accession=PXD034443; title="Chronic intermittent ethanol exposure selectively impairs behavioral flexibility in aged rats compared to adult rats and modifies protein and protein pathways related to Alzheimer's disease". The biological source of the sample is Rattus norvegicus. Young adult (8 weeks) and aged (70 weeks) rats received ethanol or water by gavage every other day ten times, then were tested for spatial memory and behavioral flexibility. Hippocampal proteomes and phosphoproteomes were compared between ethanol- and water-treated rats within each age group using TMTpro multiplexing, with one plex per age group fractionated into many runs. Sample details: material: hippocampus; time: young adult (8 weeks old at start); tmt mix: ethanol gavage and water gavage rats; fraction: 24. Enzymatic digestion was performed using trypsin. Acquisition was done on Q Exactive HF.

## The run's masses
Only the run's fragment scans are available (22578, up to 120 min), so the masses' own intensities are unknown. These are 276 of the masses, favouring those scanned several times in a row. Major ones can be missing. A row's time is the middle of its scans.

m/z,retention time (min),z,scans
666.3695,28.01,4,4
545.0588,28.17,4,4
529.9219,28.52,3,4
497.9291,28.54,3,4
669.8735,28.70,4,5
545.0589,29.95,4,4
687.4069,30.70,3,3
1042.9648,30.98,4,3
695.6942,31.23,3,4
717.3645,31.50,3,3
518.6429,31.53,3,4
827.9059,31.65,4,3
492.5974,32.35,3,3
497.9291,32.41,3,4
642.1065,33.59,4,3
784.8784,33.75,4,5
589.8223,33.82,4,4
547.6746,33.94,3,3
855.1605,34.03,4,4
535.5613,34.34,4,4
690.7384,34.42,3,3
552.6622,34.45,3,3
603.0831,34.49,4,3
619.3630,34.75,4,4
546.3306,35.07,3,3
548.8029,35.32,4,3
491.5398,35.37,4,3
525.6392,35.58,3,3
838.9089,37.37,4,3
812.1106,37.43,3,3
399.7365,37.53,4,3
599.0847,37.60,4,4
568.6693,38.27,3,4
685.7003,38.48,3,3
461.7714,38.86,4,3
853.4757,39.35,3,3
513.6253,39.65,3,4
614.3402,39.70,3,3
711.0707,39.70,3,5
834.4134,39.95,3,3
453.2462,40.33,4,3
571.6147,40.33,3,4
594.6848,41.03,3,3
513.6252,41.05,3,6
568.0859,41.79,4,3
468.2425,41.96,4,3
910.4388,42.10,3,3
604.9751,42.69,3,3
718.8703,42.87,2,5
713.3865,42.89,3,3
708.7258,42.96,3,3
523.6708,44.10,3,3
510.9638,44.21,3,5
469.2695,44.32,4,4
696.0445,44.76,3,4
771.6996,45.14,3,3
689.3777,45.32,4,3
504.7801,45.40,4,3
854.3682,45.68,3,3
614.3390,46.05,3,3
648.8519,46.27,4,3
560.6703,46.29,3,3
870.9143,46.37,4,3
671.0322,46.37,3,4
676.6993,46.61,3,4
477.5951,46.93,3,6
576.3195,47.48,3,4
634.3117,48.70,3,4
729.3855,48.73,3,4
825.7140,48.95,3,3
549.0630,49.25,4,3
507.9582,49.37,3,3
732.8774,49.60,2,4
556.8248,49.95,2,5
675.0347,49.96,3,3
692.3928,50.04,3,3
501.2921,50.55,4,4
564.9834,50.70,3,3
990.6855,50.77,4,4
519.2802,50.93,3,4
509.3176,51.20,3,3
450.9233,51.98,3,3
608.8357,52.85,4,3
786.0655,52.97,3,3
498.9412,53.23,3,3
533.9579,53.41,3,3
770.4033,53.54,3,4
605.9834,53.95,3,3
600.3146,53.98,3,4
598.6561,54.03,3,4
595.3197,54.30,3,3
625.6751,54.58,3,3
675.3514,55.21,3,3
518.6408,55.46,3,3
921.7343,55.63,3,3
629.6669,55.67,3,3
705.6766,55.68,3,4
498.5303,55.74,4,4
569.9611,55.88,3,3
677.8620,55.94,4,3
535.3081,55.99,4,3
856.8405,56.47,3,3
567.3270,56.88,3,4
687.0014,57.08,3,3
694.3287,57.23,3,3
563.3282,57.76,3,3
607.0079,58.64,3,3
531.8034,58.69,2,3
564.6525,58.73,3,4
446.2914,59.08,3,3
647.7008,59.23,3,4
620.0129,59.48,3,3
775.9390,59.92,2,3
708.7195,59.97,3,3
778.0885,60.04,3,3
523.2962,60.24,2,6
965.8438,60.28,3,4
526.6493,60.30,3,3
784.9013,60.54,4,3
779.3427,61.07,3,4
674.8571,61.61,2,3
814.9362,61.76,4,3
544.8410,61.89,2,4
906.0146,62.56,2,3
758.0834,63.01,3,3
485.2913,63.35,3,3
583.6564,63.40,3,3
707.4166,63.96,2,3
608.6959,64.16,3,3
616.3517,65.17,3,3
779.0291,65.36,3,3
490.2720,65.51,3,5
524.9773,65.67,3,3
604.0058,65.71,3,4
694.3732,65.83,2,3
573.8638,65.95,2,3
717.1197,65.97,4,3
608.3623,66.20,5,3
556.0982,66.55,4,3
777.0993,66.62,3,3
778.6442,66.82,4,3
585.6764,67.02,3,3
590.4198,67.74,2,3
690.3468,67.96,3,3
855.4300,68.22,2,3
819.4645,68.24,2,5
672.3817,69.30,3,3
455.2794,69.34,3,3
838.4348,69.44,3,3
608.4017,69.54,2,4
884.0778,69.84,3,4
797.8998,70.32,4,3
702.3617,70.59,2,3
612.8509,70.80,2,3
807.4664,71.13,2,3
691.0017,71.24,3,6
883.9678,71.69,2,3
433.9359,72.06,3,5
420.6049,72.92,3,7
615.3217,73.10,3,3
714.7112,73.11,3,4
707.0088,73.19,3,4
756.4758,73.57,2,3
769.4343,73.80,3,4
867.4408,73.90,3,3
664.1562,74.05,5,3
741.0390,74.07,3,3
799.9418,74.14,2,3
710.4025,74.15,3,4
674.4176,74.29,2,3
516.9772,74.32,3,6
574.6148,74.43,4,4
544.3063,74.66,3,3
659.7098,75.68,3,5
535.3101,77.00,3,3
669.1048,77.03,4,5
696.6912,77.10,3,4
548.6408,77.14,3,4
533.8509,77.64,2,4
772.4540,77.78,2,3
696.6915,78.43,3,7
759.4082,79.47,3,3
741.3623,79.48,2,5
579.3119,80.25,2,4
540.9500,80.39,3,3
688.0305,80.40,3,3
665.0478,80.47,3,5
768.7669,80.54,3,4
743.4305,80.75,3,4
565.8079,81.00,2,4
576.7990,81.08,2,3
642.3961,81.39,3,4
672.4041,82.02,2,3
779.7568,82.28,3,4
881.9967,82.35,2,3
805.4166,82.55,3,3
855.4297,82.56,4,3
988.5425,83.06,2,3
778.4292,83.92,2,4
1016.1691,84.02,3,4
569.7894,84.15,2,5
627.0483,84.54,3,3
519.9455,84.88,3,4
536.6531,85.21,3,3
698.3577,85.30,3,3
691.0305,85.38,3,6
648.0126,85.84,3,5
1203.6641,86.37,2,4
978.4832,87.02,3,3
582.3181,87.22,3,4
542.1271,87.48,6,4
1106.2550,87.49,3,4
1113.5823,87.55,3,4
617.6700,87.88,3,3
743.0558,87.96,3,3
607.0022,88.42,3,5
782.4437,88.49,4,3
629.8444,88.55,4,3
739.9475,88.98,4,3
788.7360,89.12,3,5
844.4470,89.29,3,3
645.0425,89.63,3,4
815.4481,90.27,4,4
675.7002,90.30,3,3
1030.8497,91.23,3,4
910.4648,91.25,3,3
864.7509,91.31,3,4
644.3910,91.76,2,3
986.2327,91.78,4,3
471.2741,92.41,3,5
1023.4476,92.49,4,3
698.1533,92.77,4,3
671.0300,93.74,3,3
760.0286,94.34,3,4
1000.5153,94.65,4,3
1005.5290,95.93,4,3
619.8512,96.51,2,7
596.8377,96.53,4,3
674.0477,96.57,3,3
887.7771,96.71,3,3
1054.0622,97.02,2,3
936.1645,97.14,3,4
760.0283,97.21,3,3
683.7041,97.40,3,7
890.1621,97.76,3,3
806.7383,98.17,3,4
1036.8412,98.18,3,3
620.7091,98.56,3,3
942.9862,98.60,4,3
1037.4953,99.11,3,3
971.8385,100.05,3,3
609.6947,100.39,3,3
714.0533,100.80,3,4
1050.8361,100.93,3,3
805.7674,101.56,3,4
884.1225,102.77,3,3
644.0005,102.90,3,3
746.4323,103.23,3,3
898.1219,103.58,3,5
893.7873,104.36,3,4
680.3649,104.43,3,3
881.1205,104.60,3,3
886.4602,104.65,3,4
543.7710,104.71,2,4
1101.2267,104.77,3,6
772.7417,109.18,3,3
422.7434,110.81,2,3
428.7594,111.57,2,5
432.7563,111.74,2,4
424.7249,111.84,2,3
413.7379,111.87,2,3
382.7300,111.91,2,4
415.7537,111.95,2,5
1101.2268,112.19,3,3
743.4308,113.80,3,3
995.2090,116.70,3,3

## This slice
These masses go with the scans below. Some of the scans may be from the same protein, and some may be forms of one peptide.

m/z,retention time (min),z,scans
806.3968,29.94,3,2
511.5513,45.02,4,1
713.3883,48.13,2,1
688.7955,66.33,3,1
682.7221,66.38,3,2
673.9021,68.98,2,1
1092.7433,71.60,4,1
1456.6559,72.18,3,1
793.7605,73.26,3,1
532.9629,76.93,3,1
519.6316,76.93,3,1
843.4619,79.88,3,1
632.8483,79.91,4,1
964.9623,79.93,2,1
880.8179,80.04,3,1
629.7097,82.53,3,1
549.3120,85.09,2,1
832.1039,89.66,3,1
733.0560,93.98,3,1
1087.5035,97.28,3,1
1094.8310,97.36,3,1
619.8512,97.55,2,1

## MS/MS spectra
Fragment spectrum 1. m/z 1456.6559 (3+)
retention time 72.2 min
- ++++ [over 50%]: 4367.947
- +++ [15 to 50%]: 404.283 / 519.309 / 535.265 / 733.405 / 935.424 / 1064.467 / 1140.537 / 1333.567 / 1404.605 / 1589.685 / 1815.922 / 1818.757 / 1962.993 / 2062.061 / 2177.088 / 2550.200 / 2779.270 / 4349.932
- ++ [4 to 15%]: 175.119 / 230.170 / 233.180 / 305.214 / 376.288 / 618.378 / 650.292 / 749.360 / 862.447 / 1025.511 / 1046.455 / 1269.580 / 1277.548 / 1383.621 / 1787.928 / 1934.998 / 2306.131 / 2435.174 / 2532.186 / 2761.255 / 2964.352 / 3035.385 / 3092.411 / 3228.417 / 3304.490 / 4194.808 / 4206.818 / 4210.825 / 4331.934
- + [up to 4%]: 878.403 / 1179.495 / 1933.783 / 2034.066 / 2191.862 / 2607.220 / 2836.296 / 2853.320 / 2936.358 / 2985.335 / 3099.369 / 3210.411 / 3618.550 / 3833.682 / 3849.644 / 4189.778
Match: [TMTpro]-VDVDEYDENK[TMTpro]FVDEEDGGDGQAGPDEGEVDSC[Carbamidomethyl]LR, probability 0.99
Source protein: Actin-related protein 2/3 complex subunit 5 (Arpc5, Q4KLF8)
Identified fragments: 4367.95 is precursor, 535.27 is y4, 1589.69 is y15, 1064.47 is y9, 2177.09 is b13, 2550.20 is b16, 2779.27 is b19, 1818.76 is y18, 1333.57 is y12, 519.31 is b2, 733.41 is b4, 1962.99 is b11, 935.42 is y8, 2062.06 is b12, 1140.54 is b7, 1815.92 is b10, 1404.61 is y13, 404.28 is b1, 2964.35 is b21, 749.36 is y6, 862.45 is b5, 2435.17 is b15, 2306.13 is b14, 175.12 is y1, 650.29 is y5, 3035.39 is b22, 305.21 is whole tag, 3228.42 is y27, 1269.58 is b8, 1935.00 is a11, 1025.51 is b6, 618.38 is b3, 3304.49 is b25, 2761.26 is b19-H2O, 1787.93 is a10, 1046.46 is y9-H2O, 376.29 is a1, 2532.19 is b16-H2O, 1383.62 is b9, 3092.41 is b23, 2191.86 is y21, 2034.07 is a12, 3210.41 is y27-H2O, 2985.34 is y25, 1933.78 is y19, 2607.22 is b17, 2836.30 is b20, 878.40 is y7, 3099.37 is y26, 3833.68 is b30, 3618.55 is y30-NH3, 2936.36 is a21, 1179.50 is y10, 3849.64 is y32

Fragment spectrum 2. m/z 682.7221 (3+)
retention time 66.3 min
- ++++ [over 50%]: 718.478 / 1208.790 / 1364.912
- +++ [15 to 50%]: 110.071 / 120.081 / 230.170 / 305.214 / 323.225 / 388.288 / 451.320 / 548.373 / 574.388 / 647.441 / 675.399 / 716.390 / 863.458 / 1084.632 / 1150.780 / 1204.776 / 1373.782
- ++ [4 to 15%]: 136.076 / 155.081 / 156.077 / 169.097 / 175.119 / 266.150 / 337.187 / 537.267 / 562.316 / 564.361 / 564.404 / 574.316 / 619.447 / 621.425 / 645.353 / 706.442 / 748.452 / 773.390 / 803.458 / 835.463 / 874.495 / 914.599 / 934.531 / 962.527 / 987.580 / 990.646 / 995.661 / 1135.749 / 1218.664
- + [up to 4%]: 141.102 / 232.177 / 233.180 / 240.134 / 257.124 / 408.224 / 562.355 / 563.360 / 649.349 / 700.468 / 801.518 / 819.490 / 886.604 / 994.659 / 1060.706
Match: [TMTpro]-GPN[Deamidated]AAFVPPAAAEPK[TMTpro], probability 0.95
Source protein: Proto-oncogene tyrosine-protein kinase Src (Src, Q9WUD9)
Identified fragments: 120.08 is F immonium, 451.32 is y1, 548.37 is y2, 716.39 is b5, 863.46 is b6, 1084.63 is y8, 305.21 is whole tag, 562.32 is y14+++, 645.35 is b4, 962.53 is b7, 574.32 is b3, 835.46 is a6, 537.27 is internal PPAAAE, 987.58 is y7, 266.15 is internal PPA, 337.19 is internal PPAA, 748.45 is y4, 934.53 is a7, 819.49 is y5, 240.13 is internal PAA, 408.22 is internal PPAAA

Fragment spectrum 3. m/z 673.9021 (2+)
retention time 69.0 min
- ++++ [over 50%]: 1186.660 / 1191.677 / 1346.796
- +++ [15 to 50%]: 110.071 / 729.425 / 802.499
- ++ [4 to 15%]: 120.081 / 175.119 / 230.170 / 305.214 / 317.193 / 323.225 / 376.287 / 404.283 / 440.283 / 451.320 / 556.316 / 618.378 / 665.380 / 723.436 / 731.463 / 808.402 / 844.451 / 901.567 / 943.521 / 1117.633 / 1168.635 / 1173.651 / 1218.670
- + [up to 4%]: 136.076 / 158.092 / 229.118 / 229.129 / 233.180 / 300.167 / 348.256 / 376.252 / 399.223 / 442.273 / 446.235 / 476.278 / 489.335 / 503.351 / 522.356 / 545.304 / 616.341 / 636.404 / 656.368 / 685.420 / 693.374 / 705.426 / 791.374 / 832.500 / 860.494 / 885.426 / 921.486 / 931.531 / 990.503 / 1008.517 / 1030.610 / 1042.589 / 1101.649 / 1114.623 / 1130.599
Match: [TMTpro]-VVDLAVEAAR, probability 0.99
Source protein: Cytosolic endo-beta-N-acetylglucosaminidase (Engase, A6HL61)
Identified fragments: 1346.80 is precursor, 729.43 is y7, 802.50 is b5, 618.38 is b3, 943.52 is y9, 175.12 is y1, 317.19 is y3, 404.28 is b1, 731.46 is b4, 305.21 is whole tag, 901.57 is b6, 844.45 is y8, 376.29 is a1, 1030.61 is b7, 158.09 is y1-NH3, 616.34 is y6, 503.35 is b2, 229.13 is y2-NH3, 545.30 is y5, 446.24 is y4, 399.22 is internal VDLA, 300.17 is y3-NH3, 1101.65 is b8

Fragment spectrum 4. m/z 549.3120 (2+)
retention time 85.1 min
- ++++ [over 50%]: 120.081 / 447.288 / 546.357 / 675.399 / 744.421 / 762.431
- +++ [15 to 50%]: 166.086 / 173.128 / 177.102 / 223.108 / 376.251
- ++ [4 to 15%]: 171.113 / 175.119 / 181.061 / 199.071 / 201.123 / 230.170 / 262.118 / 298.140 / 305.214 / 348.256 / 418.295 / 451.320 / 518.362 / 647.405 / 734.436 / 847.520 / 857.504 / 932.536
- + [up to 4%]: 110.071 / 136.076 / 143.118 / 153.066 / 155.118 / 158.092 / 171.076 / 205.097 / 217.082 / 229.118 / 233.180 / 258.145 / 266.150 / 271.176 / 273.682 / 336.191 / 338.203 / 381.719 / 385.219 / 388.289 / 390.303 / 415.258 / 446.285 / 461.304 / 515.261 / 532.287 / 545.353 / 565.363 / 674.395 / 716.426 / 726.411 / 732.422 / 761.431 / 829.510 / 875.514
Match: [TMTpro]-AAVESLGF, probability 0.99
Source protein: 26S proteasome non-ATPase regulatory subunit 1 (Psmd1, O88761)
Identified fragments: 762.43 is b5, 744.42 is b5-H2O, 675.40 is b4, 546.36 is b3, 447.29 is b2, 120.08 is F immonium, 166.09 is y1, 223.11 is y2, 376.25 is b1, 173.13 is internal SL-CO, 199.07 is internal ES-H2O, 734.44 is a5, 518.36 is a3, 647.41 is a4, 201.12 is internal SL, 932.54 is b7, 305.21 is whole tag, 857.50 is b6-H2O, 847.52 is a6, 171.11 is internal AV, 348.26 is a1, 875.51 is b6, 258.15 is internal SLG, 229.12 is internal VE, 217.08 is internal ES, 143.12 is internal AV-CO, 336.19 is y3, 205.10 is y2-H2O

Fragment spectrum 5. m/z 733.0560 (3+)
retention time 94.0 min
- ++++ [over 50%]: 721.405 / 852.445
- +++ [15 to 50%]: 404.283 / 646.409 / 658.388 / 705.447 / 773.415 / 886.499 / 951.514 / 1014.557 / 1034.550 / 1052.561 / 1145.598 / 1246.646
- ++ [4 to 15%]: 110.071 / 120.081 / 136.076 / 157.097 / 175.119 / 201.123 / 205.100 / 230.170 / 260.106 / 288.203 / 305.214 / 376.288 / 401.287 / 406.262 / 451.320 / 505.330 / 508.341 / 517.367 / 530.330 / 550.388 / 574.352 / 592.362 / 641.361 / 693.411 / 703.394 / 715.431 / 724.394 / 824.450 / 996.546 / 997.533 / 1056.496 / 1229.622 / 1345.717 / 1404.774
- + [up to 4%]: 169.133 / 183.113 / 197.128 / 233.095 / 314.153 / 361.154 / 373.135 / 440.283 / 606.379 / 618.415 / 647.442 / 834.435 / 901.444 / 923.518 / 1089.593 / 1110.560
Match: [TMTpro]-TVSEMVTMQLDQELLR, probability 0.99
Source protein: Protein tyrosine phosphatase domain-containing protein 1 (Ptpdc1, A6J6Y8)
Identified fragments: 721.41 is b4, 852.45 is b5, 886.50 is y7, 773.42 is y6, 1014.56 is y8, 1246.65 is y10, 658.39 is y5, 951.51 is b6, 1052.56 is b7, 1145.60 is y9, 1034.55 is b7-H2O, 997.53 is y8-NH3, 175.12 is y1, 505.33 is b2, 592.36 is b3, 574.35 is b3-H2O, 401.29 is y3, 824.45 is a5, 996.55 is y8-H2O, 693.41 is a4, 205.10 is internal TM-CO, 305.21 is whole tag, 288.20 is y2, 406.26 is b1, 641.36 is y5-NH3, 530.33 is y4, 703.39 is b4-H2O, 201.12 is internal VT, 1229.62 is y10-NH3, 260.11 is internal MQ, 1345.72 is y11, 233.10 is internal TM, 834.44 is b5-H2O, 183.11 is internal VT-H2O, 361.15 is internal TMQ, 373.14 is internal DQE, 923.52 is a6

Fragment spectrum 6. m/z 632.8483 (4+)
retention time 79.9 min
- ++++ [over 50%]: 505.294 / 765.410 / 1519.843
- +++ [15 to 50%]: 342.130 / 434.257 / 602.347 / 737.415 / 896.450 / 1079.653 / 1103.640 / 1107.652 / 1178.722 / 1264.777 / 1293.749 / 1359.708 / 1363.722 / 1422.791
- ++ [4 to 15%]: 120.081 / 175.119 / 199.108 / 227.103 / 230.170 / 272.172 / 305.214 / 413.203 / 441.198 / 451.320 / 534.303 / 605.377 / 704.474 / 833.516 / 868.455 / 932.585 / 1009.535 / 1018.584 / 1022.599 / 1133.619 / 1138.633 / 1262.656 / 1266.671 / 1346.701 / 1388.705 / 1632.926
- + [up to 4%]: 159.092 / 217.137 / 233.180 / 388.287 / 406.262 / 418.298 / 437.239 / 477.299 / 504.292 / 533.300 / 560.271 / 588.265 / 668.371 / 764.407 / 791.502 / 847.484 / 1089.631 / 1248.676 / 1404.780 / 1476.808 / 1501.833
Match: [TMTpro]-EAPYMLPEDVFVEK[TMTpro]PR, probability 0.99
Source protein: EFR3 homolog B (Efr3b, A0A8I5ZM57)
Identified fragments: 765.41 is b4, 1519.84 is y10, 505.29 is b2, 896.45 is b5, 1293.75 is y8, 1422.79 is y9, 1079.65 is y6, 737.42 is a4, 1178.72 is y7, 342.13 is internal PED, 434.26 is b1, 602.35 is b3, 932.59 is y5, 868.46 is a5, 199.11 is internal PE-CO, 704.47 is y3, 833.52 is y4, 227.10 is internal PE, 175.12 is y1, 272.17 is y2, 441.20 is internal PEDV, 1632.93 is y11, 1009.54 is b6, 305.21 is whole tag, 120.08 is F immonium, 477.30 is a2, 1404.78 is y9-H2O, 1501.83 is y10-H2O, 588.27 is internal PEDVF, 406.26 is a1

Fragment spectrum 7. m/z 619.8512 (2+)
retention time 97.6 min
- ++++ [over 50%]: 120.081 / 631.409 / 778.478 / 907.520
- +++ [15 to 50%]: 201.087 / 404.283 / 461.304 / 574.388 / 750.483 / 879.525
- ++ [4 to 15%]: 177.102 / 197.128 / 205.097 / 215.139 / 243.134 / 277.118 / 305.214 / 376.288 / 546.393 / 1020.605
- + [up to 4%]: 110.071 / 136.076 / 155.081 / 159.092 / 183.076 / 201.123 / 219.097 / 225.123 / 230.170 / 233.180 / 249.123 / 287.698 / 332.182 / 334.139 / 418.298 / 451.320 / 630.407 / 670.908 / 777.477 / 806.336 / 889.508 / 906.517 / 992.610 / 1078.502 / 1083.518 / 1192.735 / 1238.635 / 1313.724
Match: [TMTpro]-VGLGFELEA, probability 0.99
Source protein: Non-selective voltage-gated ion channel VDAC3 (Vdac3, Q9R1Z0)
Identified fragments: 907.52 is b6, 631.41 is b4, 120.08 is F immonium, 778.48 is b5, 201.09 is y2-H2O, 574.39 is b3, 404.28 is b1, 461.30 is b2, 750.48 is a5, 879.53 is a6, 243.13 is internal EL, 215.14 is internal EL-CO, 177.10 is internal GF-CO, 277.12 is internal FE, 546.39 is a3, 205.10 is internal GF, 376.29 is a1, 1020.61 is b7, 305.21 is whole tag, 219.10 is y2, 225.12 is internal EL-H2O, 334.14 is internal GFE, 889.51 is b6-H2O, 992.61 is a7, 249.12 is internal FE-CO, 332.18 is y3

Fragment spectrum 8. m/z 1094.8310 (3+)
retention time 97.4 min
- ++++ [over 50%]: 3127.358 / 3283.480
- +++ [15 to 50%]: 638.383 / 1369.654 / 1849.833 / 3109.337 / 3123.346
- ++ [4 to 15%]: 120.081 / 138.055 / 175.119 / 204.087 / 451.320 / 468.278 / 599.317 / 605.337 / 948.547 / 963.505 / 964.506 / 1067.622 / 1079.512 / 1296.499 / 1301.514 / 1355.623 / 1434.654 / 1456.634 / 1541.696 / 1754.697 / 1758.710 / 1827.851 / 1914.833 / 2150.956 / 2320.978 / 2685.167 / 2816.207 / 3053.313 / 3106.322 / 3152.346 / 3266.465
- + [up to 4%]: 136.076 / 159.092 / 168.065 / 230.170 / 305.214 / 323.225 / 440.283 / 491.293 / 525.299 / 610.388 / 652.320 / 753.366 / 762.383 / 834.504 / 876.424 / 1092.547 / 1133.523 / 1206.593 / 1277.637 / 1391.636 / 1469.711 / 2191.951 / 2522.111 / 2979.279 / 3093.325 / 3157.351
Match: [TMTpro]-YMYNQESVDWVGDYNEPLTGFSWR with a sodium ion in place of a proton (+21.982 Da) (unlocalised), probability 0.90
Source protein: Atlastin-1 (Atl1, Q6PST4)
Identified fragments: 1369.65 is y11, 1456.63 is b9, 175.12 is y1, 963.51 is y8, 468.28 is b1, 1541.70 is y13, 120.08 is F immonium, 599.32 is b2, 305.21 is whole tag, 159.09 is W immonium, 136.08 is Y immonium, 652.32 is y5, 753.37 is y6, 876.42 is b4, 1206.59 is y10, 1133.52 is b6, 1092.55 is y9, 762.38 is b3, 440.28 is a1

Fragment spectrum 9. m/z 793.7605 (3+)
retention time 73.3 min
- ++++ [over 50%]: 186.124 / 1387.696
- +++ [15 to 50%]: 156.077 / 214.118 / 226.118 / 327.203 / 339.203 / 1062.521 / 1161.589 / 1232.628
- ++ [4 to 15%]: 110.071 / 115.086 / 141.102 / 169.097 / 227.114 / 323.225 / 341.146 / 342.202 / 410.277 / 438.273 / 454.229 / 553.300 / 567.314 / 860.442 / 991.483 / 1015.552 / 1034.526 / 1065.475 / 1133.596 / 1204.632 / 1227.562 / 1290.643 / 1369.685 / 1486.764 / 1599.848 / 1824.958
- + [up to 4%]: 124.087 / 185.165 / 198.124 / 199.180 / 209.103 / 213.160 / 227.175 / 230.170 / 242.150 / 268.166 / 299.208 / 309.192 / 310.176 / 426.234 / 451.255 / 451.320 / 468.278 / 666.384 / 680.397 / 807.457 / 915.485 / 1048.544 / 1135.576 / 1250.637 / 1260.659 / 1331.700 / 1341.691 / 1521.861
Match: not identified

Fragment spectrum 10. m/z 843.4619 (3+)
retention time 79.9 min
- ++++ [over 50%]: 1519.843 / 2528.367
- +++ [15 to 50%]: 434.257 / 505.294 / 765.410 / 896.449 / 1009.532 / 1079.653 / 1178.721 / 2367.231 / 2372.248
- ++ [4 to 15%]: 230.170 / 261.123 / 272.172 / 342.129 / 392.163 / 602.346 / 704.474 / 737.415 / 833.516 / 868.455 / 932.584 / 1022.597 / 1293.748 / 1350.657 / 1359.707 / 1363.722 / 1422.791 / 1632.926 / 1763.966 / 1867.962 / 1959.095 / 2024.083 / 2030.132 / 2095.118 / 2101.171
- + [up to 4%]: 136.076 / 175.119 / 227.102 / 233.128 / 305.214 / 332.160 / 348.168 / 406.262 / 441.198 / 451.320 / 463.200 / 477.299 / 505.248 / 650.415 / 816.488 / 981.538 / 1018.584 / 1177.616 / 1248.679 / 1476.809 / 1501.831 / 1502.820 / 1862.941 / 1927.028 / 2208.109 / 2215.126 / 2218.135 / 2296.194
Same neutral mass as scan 6, in a different charge state and at about the same time. Recurring here: scan 6's y4, y5, y6, y7, y8, y9, y10 and y11.
Match: [TMTpro]-EAPYMLPEDVFVEK[TMTpro]PR, probability 0.99
Source protein: EFR3 homolog B (Efr3b, A0A8I5ZM57)
Identified fragments: 1519.84 is y10, 2528.37 is precursor, 765.41 is b4, 896.45 is b5, 505.29 is b2, 1178.72 is y7, 1009.53 is b6, 434.26 is b1, 1079.65 is y6, 1632.93 is y11, 2024.08 is y14, 1293.75 is y8, 704.47 is y3, 342.13 is internal PED, 932.58 is y5, 1422.79 is y9, 392.16 is internal PYM, 602.35 is b3, 1763.97 is y12, 833.52 is y4, 261.12 is internal PY, 868.46 is a5, 737.42 is a4, 272.17 is y2, 1350.66 is b9, 2095.12 is y15, 1502.82 is y10-NH3, 1927.03 is y13, 305.21 is whole tag, 477.30 is a2, 981.54 is a6, 233.13 is internal PY-CO, 406.26 is a1, 136.08 is Y immonium, 441.20 is internal PEDV, 175.12 is y1, 227.10 is internal PE, 463.20 is internal APYM, 505.25 is internal PYML, 816.49 is y4-NH3, 332.16 is internal APY, 1501.83 is y10-H2O

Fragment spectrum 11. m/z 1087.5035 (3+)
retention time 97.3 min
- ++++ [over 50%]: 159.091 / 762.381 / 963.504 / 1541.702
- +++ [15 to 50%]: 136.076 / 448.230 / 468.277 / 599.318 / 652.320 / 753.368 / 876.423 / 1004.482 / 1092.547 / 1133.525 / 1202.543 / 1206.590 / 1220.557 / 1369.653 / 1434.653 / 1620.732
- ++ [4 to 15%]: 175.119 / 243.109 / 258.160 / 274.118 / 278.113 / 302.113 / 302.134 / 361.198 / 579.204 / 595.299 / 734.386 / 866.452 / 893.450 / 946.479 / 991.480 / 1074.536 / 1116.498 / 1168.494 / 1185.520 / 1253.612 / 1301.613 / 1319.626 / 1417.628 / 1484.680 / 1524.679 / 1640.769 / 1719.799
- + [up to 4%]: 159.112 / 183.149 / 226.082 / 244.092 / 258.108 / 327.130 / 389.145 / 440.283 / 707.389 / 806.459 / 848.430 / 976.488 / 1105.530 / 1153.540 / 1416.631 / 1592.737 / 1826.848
Compared with scan 8, this peptide measures about 21.98 Da lighter. The peaks in common include scan 8's y1, y5, y6, y8, y9, y10, y11 and y13. Moved by the same mass: that scan's b9 to 1434.65.
Match: [TMTpro]-YMYNQESVDWVGDYNEPLTGFSWR, probability 0.99
Source protein: Atlastin-1 (Atl1, Q6PST4)
Identified fragments: 963.50 is y8, 1541.70 is y13, 159.09 is W immonium, 762.38 is b3, 1434.65 is b9, 599.32 is b2, 876.42 is b4, 1004.48 is b5, 1133.53 is b6, 1202.54 is b7-H2O, 136.08 is Y immonium, 652.32 is y5, 1369.65 is y11, 1206.59 is y10, 753.37 is y6, 468.28 is b1, 1220.56 is b7, 1092.55 is y9, 1620.73 is b10, 448.23 is y3, 1640.77 is y14, 1301.61 is b8-H2O, 175.12 is y1, 1484.68 is y12, 1319.63 is b8, 302.11 is internal DW, 274.12 is internal SW, 1116.50 is b6-NH3, 278.11 is internal YN, 361.20 is y2, 595.30 is y4, 1524.68 is y13-NH3, 1417.63 is b9-NH3, 946.48 is y8-NH3, 734.39 is a3, 866.45 is y7, 302.13 is internal SVD, 243.11 is internal NQ, 1074.54 is y9-H2O, 1719.80 is b11, 258.11 is internal QE, 1416.63 is b9-H2O, 976.49 is a5, 1105.53 is a6, 244.09 is internal NE, 848.43 is a4, 440.28 is a1, 226.08 is internal NE-H2O, 1592.74 is a10, 1826.85 is y15

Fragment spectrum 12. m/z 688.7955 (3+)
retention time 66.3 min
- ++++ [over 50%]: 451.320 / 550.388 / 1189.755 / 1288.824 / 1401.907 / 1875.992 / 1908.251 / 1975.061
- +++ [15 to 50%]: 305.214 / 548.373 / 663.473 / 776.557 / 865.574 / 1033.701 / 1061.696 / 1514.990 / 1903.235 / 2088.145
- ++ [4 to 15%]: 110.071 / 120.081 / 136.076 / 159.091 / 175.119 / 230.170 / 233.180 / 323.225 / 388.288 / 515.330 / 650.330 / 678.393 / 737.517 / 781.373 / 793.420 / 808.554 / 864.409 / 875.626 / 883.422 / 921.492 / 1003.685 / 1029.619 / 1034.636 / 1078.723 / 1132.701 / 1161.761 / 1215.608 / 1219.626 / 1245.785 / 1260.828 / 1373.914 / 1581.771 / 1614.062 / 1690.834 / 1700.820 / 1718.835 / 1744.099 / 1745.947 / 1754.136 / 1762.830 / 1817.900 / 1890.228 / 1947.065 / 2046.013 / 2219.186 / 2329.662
Match: [TMTpro]-K[TMTpro]AGPVQVLIVK[TMTpro], probability 0.99
Source protein: Atlastin-1 (Atl1, Q6PST4)
Identified fragments: 1189.76 is b6, 1288.82 is b7, 1401.91 is b8, 451.32 is y1, 550.39 is y2, 1061.70 is b5, 663.47 is y3, 776.56 is y4, 1514.99 is b9, 1033.70 is a5, 865.57 is b3, 305.21 is whole tag, 1161.76 is a6, 1260.83 is a7, 875.63 is y5, 737.52 is b1, 808.55 is b2, 1373.91 is a8, 1003.69 is y6, 1614.06 is b10

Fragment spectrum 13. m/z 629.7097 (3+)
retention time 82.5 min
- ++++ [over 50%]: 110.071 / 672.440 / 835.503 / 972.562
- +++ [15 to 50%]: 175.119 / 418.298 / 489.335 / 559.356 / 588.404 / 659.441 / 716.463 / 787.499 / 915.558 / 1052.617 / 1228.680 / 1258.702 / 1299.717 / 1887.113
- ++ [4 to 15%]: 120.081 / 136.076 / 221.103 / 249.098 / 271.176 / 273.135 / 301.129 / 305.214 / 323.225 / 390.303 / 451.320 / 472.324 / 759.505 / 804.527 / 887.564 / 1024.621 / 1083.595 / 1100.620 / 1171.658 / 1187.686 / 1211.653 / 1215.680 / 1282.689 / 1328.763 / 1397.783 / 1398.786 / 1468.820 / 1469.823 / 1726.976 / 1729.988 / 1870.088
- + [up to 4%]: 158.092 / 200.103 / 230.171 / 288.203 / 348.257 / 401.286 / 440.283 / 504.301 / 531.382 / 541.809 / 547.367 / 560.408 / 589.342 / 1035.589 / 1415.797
Match: [TMTpro]-IAVAGAQHYLSAILR, probability 0.99
Source protein: Phosphofurin acidic cluster sorting protein 2 (Pacs2, D3ZJG4)
Identified fragments: 835.50 is y7, 110.07 is H immonium, 972.56 is y8, 672.44 is y6, 716.46 is b5, 915.56 is b7, 787.50 is b6, 588.40 is b3, 559.36 is y5, 489.34 is b2, 659.44 is b4, 1887.11 is precursor, 1299.72 is y12, 175.12 is y1, 1228.68 is y11, 1052.62 is b8, 418.30 is b1, 1469.82 is y14, 1468.82 is b12-H2O, 1100.62 is y9, 1215.68 is b9, 1083.60 is y9-NH3, 1398.79 is y13, 1397.78 is b11-H2O, 1024.62 is a8, 301.13 is internal HY, 887.56 is a7, 305.21 is whole tag, 273.14 is internal HY-CO, 759.51 is a6, 1328.76 is b10, 136.08 is Y immonium, 1187.69 is a9, 271.18 is y2-NH3, 472.32 is y4, 1282.69 is y12-NH3, 1171.66 is y10, 1211.65 is y11-NH3, 390.30 is a1, 158.09 is y1-NH3, 1415.80 is b11, 288.20 is y2, 541.81 is y9-H2O++, 200.10 is internal AQ, 401.29 is y3, 1035.59 is b8-NH3, 560.41 is a3

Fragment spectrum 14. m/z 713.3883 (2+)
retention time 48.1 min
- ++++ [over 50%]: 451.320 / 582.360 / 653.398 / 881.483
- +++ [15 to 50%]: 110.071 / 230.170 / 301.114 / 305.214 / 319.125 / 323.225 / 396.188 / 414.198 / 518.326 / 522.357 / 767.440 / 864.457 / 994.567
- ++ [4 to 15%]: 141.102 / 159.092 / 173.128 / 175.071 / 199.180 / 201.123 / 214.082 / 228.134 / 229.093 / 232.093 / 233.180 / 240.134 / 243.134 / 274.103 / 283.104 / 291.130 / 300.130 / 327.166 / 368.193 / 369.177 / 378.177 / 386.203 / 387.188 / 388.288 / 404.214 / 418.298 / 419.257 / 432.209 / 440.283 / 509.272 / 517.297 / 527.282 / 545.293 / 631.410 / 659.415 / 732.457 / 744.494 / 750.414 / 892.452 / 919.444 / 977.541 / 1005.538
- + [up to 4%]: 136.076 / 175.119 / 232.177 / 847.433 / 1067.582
Match: SSGSLLNNAMK[TMTpro], probability 0.99
Source protein: Alpha-1-inhibitor 3 (A1i3, P14046) (or a close relative)
Identified fragments: 451.32 is y1, 582.36 is y2, 881.48 is y5, 653.40 is y3, 767.44 is y4, 994.57 is y6, 301.11 is b4-H2O, 864.46 is y5-NH3, 414.20 is b5-H2O, 305.21 is whole tag, 319.13 is b4, 404.21 is a5, 214.08 is b3-H2O, 432.21 is b5, 977.54 is y6-NH3, 175.07 is b2, 232.09 is b3, 750.41 is y4-NH3, 527.28 is b6-H2O, 201.12 is internal SL, 300.13 is internal NNA, 229.09 is internal NN, 291.13 is a4, 173.13 is internal SL-CO, 228.13 is internal LN, 545.29 is b6, 517.30 is a6

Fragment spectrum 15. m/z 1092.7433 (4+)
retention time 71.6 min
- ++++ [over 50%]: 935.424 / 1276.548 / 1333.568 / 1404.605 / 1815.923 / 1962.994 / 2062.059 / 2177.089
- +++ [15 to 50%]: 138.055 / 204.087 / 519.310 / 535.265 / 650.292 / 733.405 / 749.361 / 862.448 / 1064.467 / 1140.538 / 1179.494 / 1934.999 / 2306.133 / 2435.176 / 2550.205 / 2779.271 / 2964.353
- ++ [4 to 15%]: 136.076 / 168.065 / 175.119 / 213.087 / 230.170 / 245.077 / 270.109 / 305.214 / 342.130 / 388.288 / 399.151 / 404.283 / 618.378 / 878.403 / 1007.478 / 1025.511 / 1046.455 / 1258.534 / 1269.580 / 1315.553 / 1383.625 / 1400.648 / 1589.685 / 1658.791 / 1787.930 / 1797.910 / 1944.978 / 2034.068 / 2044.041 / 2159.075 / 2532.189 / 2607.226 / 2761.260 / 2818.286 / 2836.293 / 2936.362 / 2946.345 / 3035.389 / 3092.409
The same neutral mass as scan 1, in a different charge state. Recurring here: scan 1's y6, y7, y8, y9, y10, y12, y13 and y15.
Match: [TMTpro]-VDVDEYDENK[TMTpro]FVDEEDGGDGQAGPDEGEVDSC[Carbamidomethyl]LR, probability 0.99
Source protein: Actin-related protein 2/3 complex subunit 5 (Arpc5, Q4KLF8)
Identified fragments: 1333.57 is y12, 1815.92 is b10, 1276.55 is y11, 2062.06 is b12, 1962.99 is b11, 935.42 is y8, 1404.61 is y13, 2177.09 is b13, 535.27 is y4, 1064.47 is y9, 749.36 is y6, 650.29 is y5, 862.45 is b5, 733.41 is b4, 2306.13 is b14, 2779.27 is b19, 1140.54 is b7, 2435.18 is b15, 2550.21 is b16, 2964.35 is b21, 519.31 is b2, 1179.49 is y10, 1935.00 is a11, 1787.93 is a10, 3035.39 is b22, 878.40 is y7, 1025.51 is b6, 136.08 is Y immonium, 2836.29 is b20, 404.28 is b1, 1315.55 is y12-H2O, 2044.04 is b12-H2O, 618.38 is b3, 2034.07 is a12, 1046.46 is y9-H2O, 270.11 is internal GPD, 175.12 is y1, 305.21 is whole tag, 1269.58 is b8, 2607.23 is b17, 213.09 is internal PD, 1258.53 is y11-H2O, 1797.91 is b10-H2O, 2532.19 is b16-H2O, 1944.98 is b11-H2O, 2761.26 is b19-H2O, 342.13 is internal PDE, 1383.63 is b9, 399.15 is internal GPDE, 245.08 is internal DE, 2946.35 is b21-H2O, 2818.29 is b20-H2O, 2159.08 is b13-H2O, 1589.69 is y15, 3092.41 is b23, 2936.36 is a21

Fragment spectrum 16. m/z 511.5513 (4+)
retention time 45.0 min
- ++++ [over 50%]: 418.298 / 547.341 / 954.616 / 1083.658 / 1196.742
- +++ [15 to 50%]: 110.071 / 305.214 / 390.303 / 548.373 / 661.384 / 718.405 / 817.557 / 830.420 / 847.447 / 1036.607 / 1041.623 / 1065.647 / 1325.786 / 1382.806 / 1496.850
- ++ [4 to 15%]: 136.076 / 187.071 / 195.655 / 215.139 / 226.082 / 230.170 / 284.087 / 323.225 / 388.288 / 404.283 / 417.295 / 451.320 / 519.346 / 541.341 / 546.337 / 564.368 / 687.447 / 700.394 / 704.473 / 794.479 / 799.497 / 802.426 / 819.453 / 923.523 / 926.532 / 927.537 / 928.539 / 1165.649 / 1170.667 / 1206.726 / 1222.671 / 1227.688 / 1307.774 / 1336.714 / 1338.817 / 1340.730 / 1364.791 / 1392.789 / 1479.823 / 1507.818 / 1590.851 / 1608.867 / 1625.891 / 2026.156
Match: [TMTpro]-LENGELEHIRPK[TMTpro], probability 0.99
Source protein: Platelet-activating factor acetylhydrolase IB subunit alpha1 (Pafah1b3, O35263)
Identified fragments: 1196.74 is y7, 418.30 is b1, 954.62 is y5, 1083.66 is y6, 547.34 is b2, 718.41 is b4, 1382.81 is y9, 847.45 is b5, 110.07 is H immonium, 305.21 is whole tag, 817.56 is y4, 548.37 is y2, 1325.79 is y8, 830.42 is b5-NH3, 661.38 is b3, 1065.65 is y6-H2O, 390.30 is a1, 1496.85 is y10, 1307.77 is y8-H2O, 704.47 is y3, 1608.87 is y11-NH3, 451.32 is y1, 1479.82 is y10-NH3, 519.35 is a2, 1625.89 is y11, 1364.79 is y9-H2O, 700.39 is b4-H2O, 819.45 is a5, 687.45 is y3-NH3, 187.07 is internal GE

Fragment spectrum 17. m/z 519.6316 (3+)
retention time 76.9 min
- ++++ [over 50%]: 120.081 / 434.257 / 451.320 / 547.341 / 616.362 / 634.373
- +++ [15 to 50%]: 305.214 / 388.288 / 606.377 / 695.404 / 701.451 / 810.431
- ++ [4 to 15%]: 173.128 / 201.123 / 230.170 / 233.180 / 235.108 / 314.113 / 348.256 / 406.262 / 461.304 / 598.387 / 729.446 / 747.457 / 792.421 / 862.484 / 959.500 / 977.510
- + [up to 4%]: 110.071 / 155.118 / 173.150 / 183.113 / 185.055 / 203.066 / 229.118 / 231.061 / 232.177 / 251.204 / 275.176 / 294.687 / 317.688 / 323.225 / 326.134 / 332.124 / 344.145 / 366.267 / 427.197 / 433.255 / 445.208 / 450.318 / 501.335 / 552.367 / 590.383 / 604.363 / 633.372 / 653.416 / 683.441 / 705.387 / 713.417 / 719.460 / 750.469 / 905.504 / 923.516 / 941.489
Match: [TMTpro]-ELSLDD[Dehydrated]FK[TMTpro], probability 0.85 / none of these, probability 0.15
Source protein: Thioredoxin-dependent peroxide reductase, mitochondrial (Prdx3, Q9Z0V6)
Identified fragments: 634.37 is b3, 616.36 is b3-H2O, 434.26 is b1, 451.32 is y1, 547.34 is b2, 120.08 is F immonium, 810.43 is y4, 305.21 is whole tag, 695.40 is y3, 606.38 is a3, 173.13 is internal LS-CO, 792.42 is y4-H2O, 406.26 is a1, 201.12 is internal LS, 747.46 is b4, 862.48 is b5, 729.45 is b4-H2O, 598.39 is y2, 959.50 is b6, 326.13 is internal LDD[Dehydrated], 229.12 is internal LD, 183.11 is internal LS-H2O, 923.52 is y5, 719.46 is a4, 905.50 is y5-H2O, 941.49 is b6-H2O

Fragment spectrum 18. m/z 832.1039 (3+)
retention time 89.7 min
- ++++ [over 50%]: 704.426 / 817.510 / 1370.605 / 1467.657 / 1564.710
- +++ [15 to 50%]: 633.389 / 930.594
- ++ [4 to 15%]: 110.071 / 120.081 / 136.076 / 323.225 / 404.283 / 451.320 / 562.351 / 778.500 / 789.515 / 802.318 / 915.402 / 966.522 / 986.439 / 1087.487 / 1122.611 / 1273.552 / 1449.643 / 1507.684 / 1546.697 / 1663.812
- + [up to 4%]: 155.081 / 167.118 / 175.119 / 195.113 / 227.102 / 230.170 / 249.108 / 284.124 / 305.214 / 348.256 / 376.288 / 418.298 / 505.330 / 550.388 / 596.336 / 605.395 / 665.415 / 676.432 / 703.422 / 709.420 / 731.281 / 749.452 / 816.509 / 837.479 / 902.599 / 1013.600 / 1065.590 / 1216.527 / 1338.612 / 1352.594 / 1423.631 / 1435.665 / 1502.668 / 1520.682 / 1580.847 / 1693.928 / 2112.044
Match: [TMTpro]-VTGAALIPPPGETALASSGQTTE with a sodium ion in place of a proton (+21.982 Da) (unlocalised), probability 0.90
Source protein: NADH dehydrogenase [ubiquinone] 1 alpha subcomplex assembly factor 3 (Ndufaf3, O08776)
Identified fragments: 1467.66 is y15, 1564.71 is y16, 817.51 is b6, 704.43 is b5, 1370.61 is y14, 930.59 is b7, 633.39 is b4, 404.28 is b1, 1273.55 is y13, 1087.49 is y11, 789.52 is a6, 1449.64 is y15-H2O, 802.32 is y8, 1546.70 is y16-H2O, 562.35 is b3, 986.44 is y10, 915.40 is y9, 305.21 is whole tag, 1352.59 is y14-H2O, 195.11 is internal PP, 505.33 is b2, 676.43 is a5, 167.12 is internal PP-CO, 902.60 is a7, 731.28 is y7, 1216.53 is y12, 605.40 is a4, 376.29 is a1, 284.12 is internal PGE, 155.08 is internal PG

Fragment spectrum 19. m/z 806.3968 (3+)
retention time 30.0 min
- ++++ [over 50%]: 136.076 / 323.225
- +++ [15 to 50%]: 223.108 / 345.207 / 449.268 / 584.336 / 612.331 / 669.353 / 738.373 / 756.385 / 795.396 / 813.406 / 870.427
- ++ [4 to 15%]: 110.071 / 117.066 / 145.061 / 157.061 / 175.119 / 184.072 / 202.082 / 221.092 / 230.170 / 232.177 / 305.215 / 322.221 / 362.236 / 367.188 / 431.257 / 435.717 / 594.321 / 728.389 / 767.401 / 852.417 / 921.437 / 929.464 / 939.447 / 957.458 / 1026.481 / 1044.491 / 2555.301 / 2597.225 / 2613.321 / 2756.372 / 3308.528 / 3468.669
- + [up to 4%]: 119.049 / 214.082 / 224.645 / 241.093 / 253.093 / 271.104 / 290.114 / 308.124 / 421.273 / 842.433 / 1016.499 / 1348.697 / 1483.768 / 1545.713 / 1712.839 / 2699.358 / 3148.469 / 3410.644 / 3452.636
Match: not identified

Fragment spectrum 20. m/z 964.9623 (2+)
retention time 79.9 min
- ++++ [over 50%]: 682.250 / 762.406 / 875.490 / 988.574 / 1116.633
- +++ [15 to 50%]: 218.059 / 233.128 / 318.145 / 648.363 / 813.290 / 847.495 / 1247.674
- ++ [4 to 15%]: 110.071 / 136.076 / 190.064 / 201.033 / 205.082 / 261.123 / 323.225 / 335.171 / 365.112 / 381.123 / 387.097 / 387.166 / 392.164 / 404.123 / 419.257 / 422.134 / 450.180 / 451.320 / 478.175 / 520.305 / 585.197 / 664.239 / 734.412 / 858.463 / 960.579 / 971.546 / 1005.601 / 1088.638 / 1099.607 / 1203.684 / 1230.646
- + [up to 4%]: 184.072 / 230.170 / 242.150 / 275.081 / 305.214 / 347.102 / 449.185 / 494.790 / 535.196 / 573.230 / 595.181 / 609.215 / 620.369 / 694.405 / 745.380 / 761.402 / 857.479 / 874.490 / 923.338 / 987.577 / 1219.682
Match: [TMTpro]-NTQNLIQMPYGC[Carbamidomethyl]GE, probability 0.95
Source protein: Alpha-1-inhibitor 3 (A1i3, P14046) (or a close relative)
Identified fragments: 875.49 is b5, 682.25 is y6, 762.41 is b4, 1116.63 is b7, 988.57 is b6, 233.13 is internal PY-CO, 218.06 is internal GC[Carbamidomethyl], 1247.67 is b8, 847.50 is a5, 648.36 is b3, 813.29 is y7, 318.15 is internal PYG, 365.11 is y3, 478.18 is internal PYGC[Carbamidomethyl], 261.12 is internal PY, 422.13 is y4, 419.26 is b1, 1099.61 is b7-NH3, 1088.64 is a7, 585.20 is y5, 136.08 is Y immonium, 960.58 is a6, 520.31 is b2, 971.55 is b6-NH3, 381.12 is internal YGC[Carbamidomethyl], 392.16 is internal MPY, 734.41 is a4, 858.46 is b5-NH3, 664.24 is y6-H2O, 205.08 is y2, 404.12 is y4-H2O, 1230.65 is b8-NH3, 190.06 is internal GC[Carbamidomethyl]-CO, 275.08 is internal GC[Carbamidomethyl]G, 923.34 is y8-H2O, 1219.68 is a8, 305.21 is whole tag, 535.20 is internal PYGC[Carbamidomethyl]G, 347.10 is y3-H2O, 620.37 is a3, 242.15 is internal IQ, 745.38 is b4-NH3, 449.19 is internal MPYG, 857.48 is b5-H2O

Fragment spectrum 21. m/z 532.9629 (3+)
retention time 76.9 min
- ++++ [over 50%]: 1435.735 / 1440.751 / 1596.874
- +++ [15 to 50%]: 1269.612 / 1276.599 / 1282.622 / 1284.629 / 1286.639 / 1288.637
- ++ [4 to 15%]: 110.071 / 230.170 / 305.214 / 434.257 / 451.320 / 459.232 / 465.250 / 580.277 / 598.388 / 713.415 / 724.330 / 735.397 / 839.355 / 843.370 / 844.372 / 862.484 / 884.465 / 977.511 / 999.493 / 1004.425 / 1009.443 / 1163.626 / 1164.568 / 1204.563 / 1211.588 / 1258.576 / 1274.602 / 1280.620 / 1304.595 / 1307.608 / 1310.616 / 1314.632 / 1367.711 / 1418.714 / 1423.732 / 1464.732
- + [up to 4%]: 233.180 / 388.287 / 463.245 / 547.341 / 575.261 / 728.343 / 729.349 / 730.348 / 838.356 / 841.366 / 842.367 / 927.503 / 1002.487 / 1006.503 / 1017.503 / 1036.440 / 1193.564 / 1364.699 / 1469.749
Match: [TMTpro]-ELSLDDFK[TMTpro], carrying a sodium ion in place of a proton (+21.982 Da) at an undetermined site, probability 0.40 / none of these, probability 0.60
Source protein: Thioredoxin-dependent peroxide reductase, mitochondrial (Prdx3, Q9Z0V6), if the peptide is right
Identified fragments: 1596.87 is precursor, 999.49 is b6, 598.39 is y2, 1163.63 is y7, 434.26 is b1, 862.48 is b5, 305.21 is whole tag, 451.32 is y1, 735.40 is y3, 547.34 is b2

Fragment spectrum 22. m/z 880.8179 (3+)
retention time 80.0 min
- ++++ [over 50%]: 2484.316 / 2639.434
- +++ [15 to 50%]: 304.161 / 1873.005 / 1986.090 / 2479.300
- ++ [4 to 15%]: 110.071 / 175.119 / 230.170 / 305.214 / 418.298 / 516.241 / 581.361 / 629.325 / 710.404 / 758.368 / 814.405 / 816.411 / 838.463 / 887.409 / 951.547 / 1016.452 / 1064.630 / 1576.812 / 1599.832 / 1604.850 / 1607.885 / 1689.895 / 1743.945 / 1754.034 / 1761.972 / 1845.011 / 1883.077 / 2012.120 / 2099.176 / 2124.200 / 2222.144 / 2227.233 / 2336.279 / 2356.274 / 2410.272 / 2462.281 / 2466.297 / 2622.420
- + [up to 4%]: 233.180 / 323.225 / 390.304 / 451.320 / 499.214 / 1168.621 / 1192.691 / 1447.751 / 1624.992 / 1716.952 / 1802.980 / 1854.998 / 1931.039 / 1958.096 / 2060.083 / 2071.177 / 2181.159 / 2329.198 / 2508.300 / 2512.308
Match: [TMTpro]-LYEQLLQK[TMTpro]EEELPDER, probability 0.99
Source protein: DDHD domain containing 1 (Ddhd1, A0A8I5ZSB2)
Identified fragments: 304.16 is y2, 2012.12 is b11, 838.46 is b4, 175.12 is y1, 418.30 is b1, 516.24 is y4, 951.55 is b5, 629.33 is y5, 710.40 is b3, 1064.63 is b6, 305.21 is whole tag, 887.41 is y7, 1689.90 is y11, 1016.45 is y8, 1576.81 is y10, 581.36 is b2, 1883.08 is b10, 758.37 is y6, 1754.03 is b9, 1624.99 is b8, 1192.69 is b7, 1802.98 is y12, 499.21 is y4-NH3, 390.30 is a1, 2060.08 is y14, 1931.04 is y13

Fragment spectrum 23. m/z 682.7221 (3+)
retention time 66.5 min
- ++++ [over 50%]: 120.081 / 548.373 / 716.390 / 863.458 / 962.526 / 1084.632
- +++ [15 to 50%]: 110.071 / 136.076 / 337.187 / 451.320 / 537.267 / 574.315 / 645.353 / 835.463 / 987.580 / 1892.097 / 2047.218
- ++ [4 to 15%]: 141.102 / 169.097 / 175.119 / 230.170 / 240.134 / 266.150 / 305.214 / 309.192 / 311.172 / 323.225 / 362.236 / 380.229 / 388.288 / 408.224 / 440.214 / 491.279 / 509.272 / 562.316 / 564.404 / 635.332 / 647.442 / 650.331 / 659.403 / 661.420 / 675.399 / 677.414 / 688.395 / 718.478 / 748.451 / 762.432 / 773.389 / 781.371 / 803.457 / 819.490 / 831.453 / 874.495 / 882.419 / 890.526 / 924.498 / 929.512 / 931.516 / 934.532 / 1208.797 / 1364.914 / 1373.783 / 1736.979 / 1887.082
The same precursor as scan 2 and at about the same time. The peaks in common include scan 2's b7, y1, y2, y4, y5, y7, y8 and y14+++.
Match: [TMTpro]-GPN[Deamidated]AAFVPPAAAEPK[TMTpro], probability 0.98
Source protein: Proto-oncogene tyrosine-protein kinase Src (Src, Q9WUD9)
Identified fragments: 548.37 is y2, 1084.63 is y8, 716.39 is b5, 863.46 is b6, 120.08 is F immonium, 962.53 is b7, 451.32 is y1, 645.35 is b4, 537.27 is internal PPAAAE, 574.32 is b3, 987.58 is y7, 835.46 is a6, 337.19 is internal PPAA, 305.21 is whole tag, 748.45 is y4, 934.53 is a7, 408.22 is internal PPAAA, 266.15 is internal PPA, 819.49 is y5, 562.32 is y14+++, 677.41 is y3, 169.10 is internal PA, 240.13 is internal PAA, 659.40 is y3-H2O, 890.53 is y6, 688.40 is a5, 362.24 is b1, 311.17 is internal PAAA, 141.10 is internal PA-CO, 440.21 is internal PAAAE

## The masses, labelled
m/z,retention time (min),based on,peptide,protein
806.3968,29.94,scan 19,not assigned,-
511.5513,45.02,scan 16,[TMTpro]-LENGELEHIRPK[TMTpro],Pafah1b3
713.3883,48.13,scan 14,SSGSLLNNAMK[TMTpro],A1i3 (or a close relative)
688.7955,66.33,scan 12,[TMTpro]-K[TMTpro]AGPVQVLIVK[TMTpro],Atl1
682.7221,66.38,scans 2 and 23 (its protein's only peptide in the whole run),[TMTpro]-GPN[Deamidated]AAFVPPAAAEPK[TMTpro],Src (rests on one peptide)
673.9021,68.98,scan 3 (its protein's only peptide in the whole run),[TMTpro]-VVDLAVEAAR,Engase (rests on one peptide)
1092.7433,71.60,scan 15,[TMTpro]-VDVDEYDENK[TMTpro]FVDEEDGGDGQAGPDEGEVDSC[Carbamidomethyl]LR,Arpc5
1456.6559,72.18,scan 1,[TMTpro]-VDVDEYDENK[TMTpro]FVDEEDGGDGQAGPDEGEVDSC[Carbamidomethyl]LR,Arpc5
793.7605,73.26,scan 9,not assigned,-
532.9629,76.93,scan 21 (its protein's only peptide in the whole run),"[TMTpro]-ELSLDDFK[TMTpro], carrying a sodium ion in place of a proton (+21.982 Da) at an undetermined site (only a guess)","Prdx3, if the peptide is right (rests on one peptide)"
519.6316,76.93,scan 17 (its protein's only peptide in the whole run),[TMTpro]-ELSLDD[Dehydrated]FK[TMTpro],Prdx3 (rests on one peptide)
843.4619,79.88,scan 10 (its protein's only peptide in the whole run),[TMTpro]-EAPYMLPEDVFVEK[TMTpro]PR,Efr3b (rests on one peptide)
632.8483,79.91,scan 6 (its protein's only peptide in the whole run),[TMTpro]-EAPYMLPEDVFVEK[TMTpro]PR,Efr3b (rests on one peptide)
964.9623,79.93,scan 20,[TMTpro]-NTQNLIQMPYGC[Carbamidomethyl]GE,A1i3 (or a close relative)
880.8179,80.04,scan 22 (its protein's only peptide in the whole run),[TMTpro]-LYEQLLQK[TMTpro]EEELPDER,Ddhd1 (rests on one peptide)
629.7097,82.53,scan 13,[TMTpro]-IAVAGAQHYLSAILR,Pacs2
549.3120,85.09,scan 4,[TMTpro]-AAVESLGF,Psmd1
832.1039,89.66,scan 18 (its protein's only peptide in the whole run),[TMTpro]-VTGAALIPPPGETALASSGQTTE + a sodium ion in place of a proton (+21.982 Da) (site open),Ndufaf3 (rests on one peptide)
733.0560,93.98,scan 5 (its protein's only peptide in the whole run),[TMTpro]-TVSEMVTMQLDQELLR,Ptpdc1 (rests on one peptide)
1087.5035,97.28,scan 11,[TMTpro]-YMYNQESVDWVGDYNEPLTGFSWR,Atl1
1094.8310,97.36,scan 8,"[TMTpro]-YMYNQESVDWVGDYNEPLTGFSWR plus a sodium ion in place of a proton (+21.982 Da), site not determined",Atl1
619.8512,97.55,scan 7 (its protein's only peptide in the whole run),[TMTpro]-VGLGFELEA,Vdac3 (rests on one peptide)

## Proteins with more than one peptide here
- Scans 8, 11 and 12: 2 peptides of Atlastin-1 (Atl1, Q6PST4). These scans cover residues 31-41 and 90-113 of its 558 residues.
- Scans 14 and 20: 2 peptides of Alpha-1-inhibitor 3 (A1i3, P14046). These scans cover residues 964-977 and 1085-1095 of its 1477 residues. Each could also come from a close relative.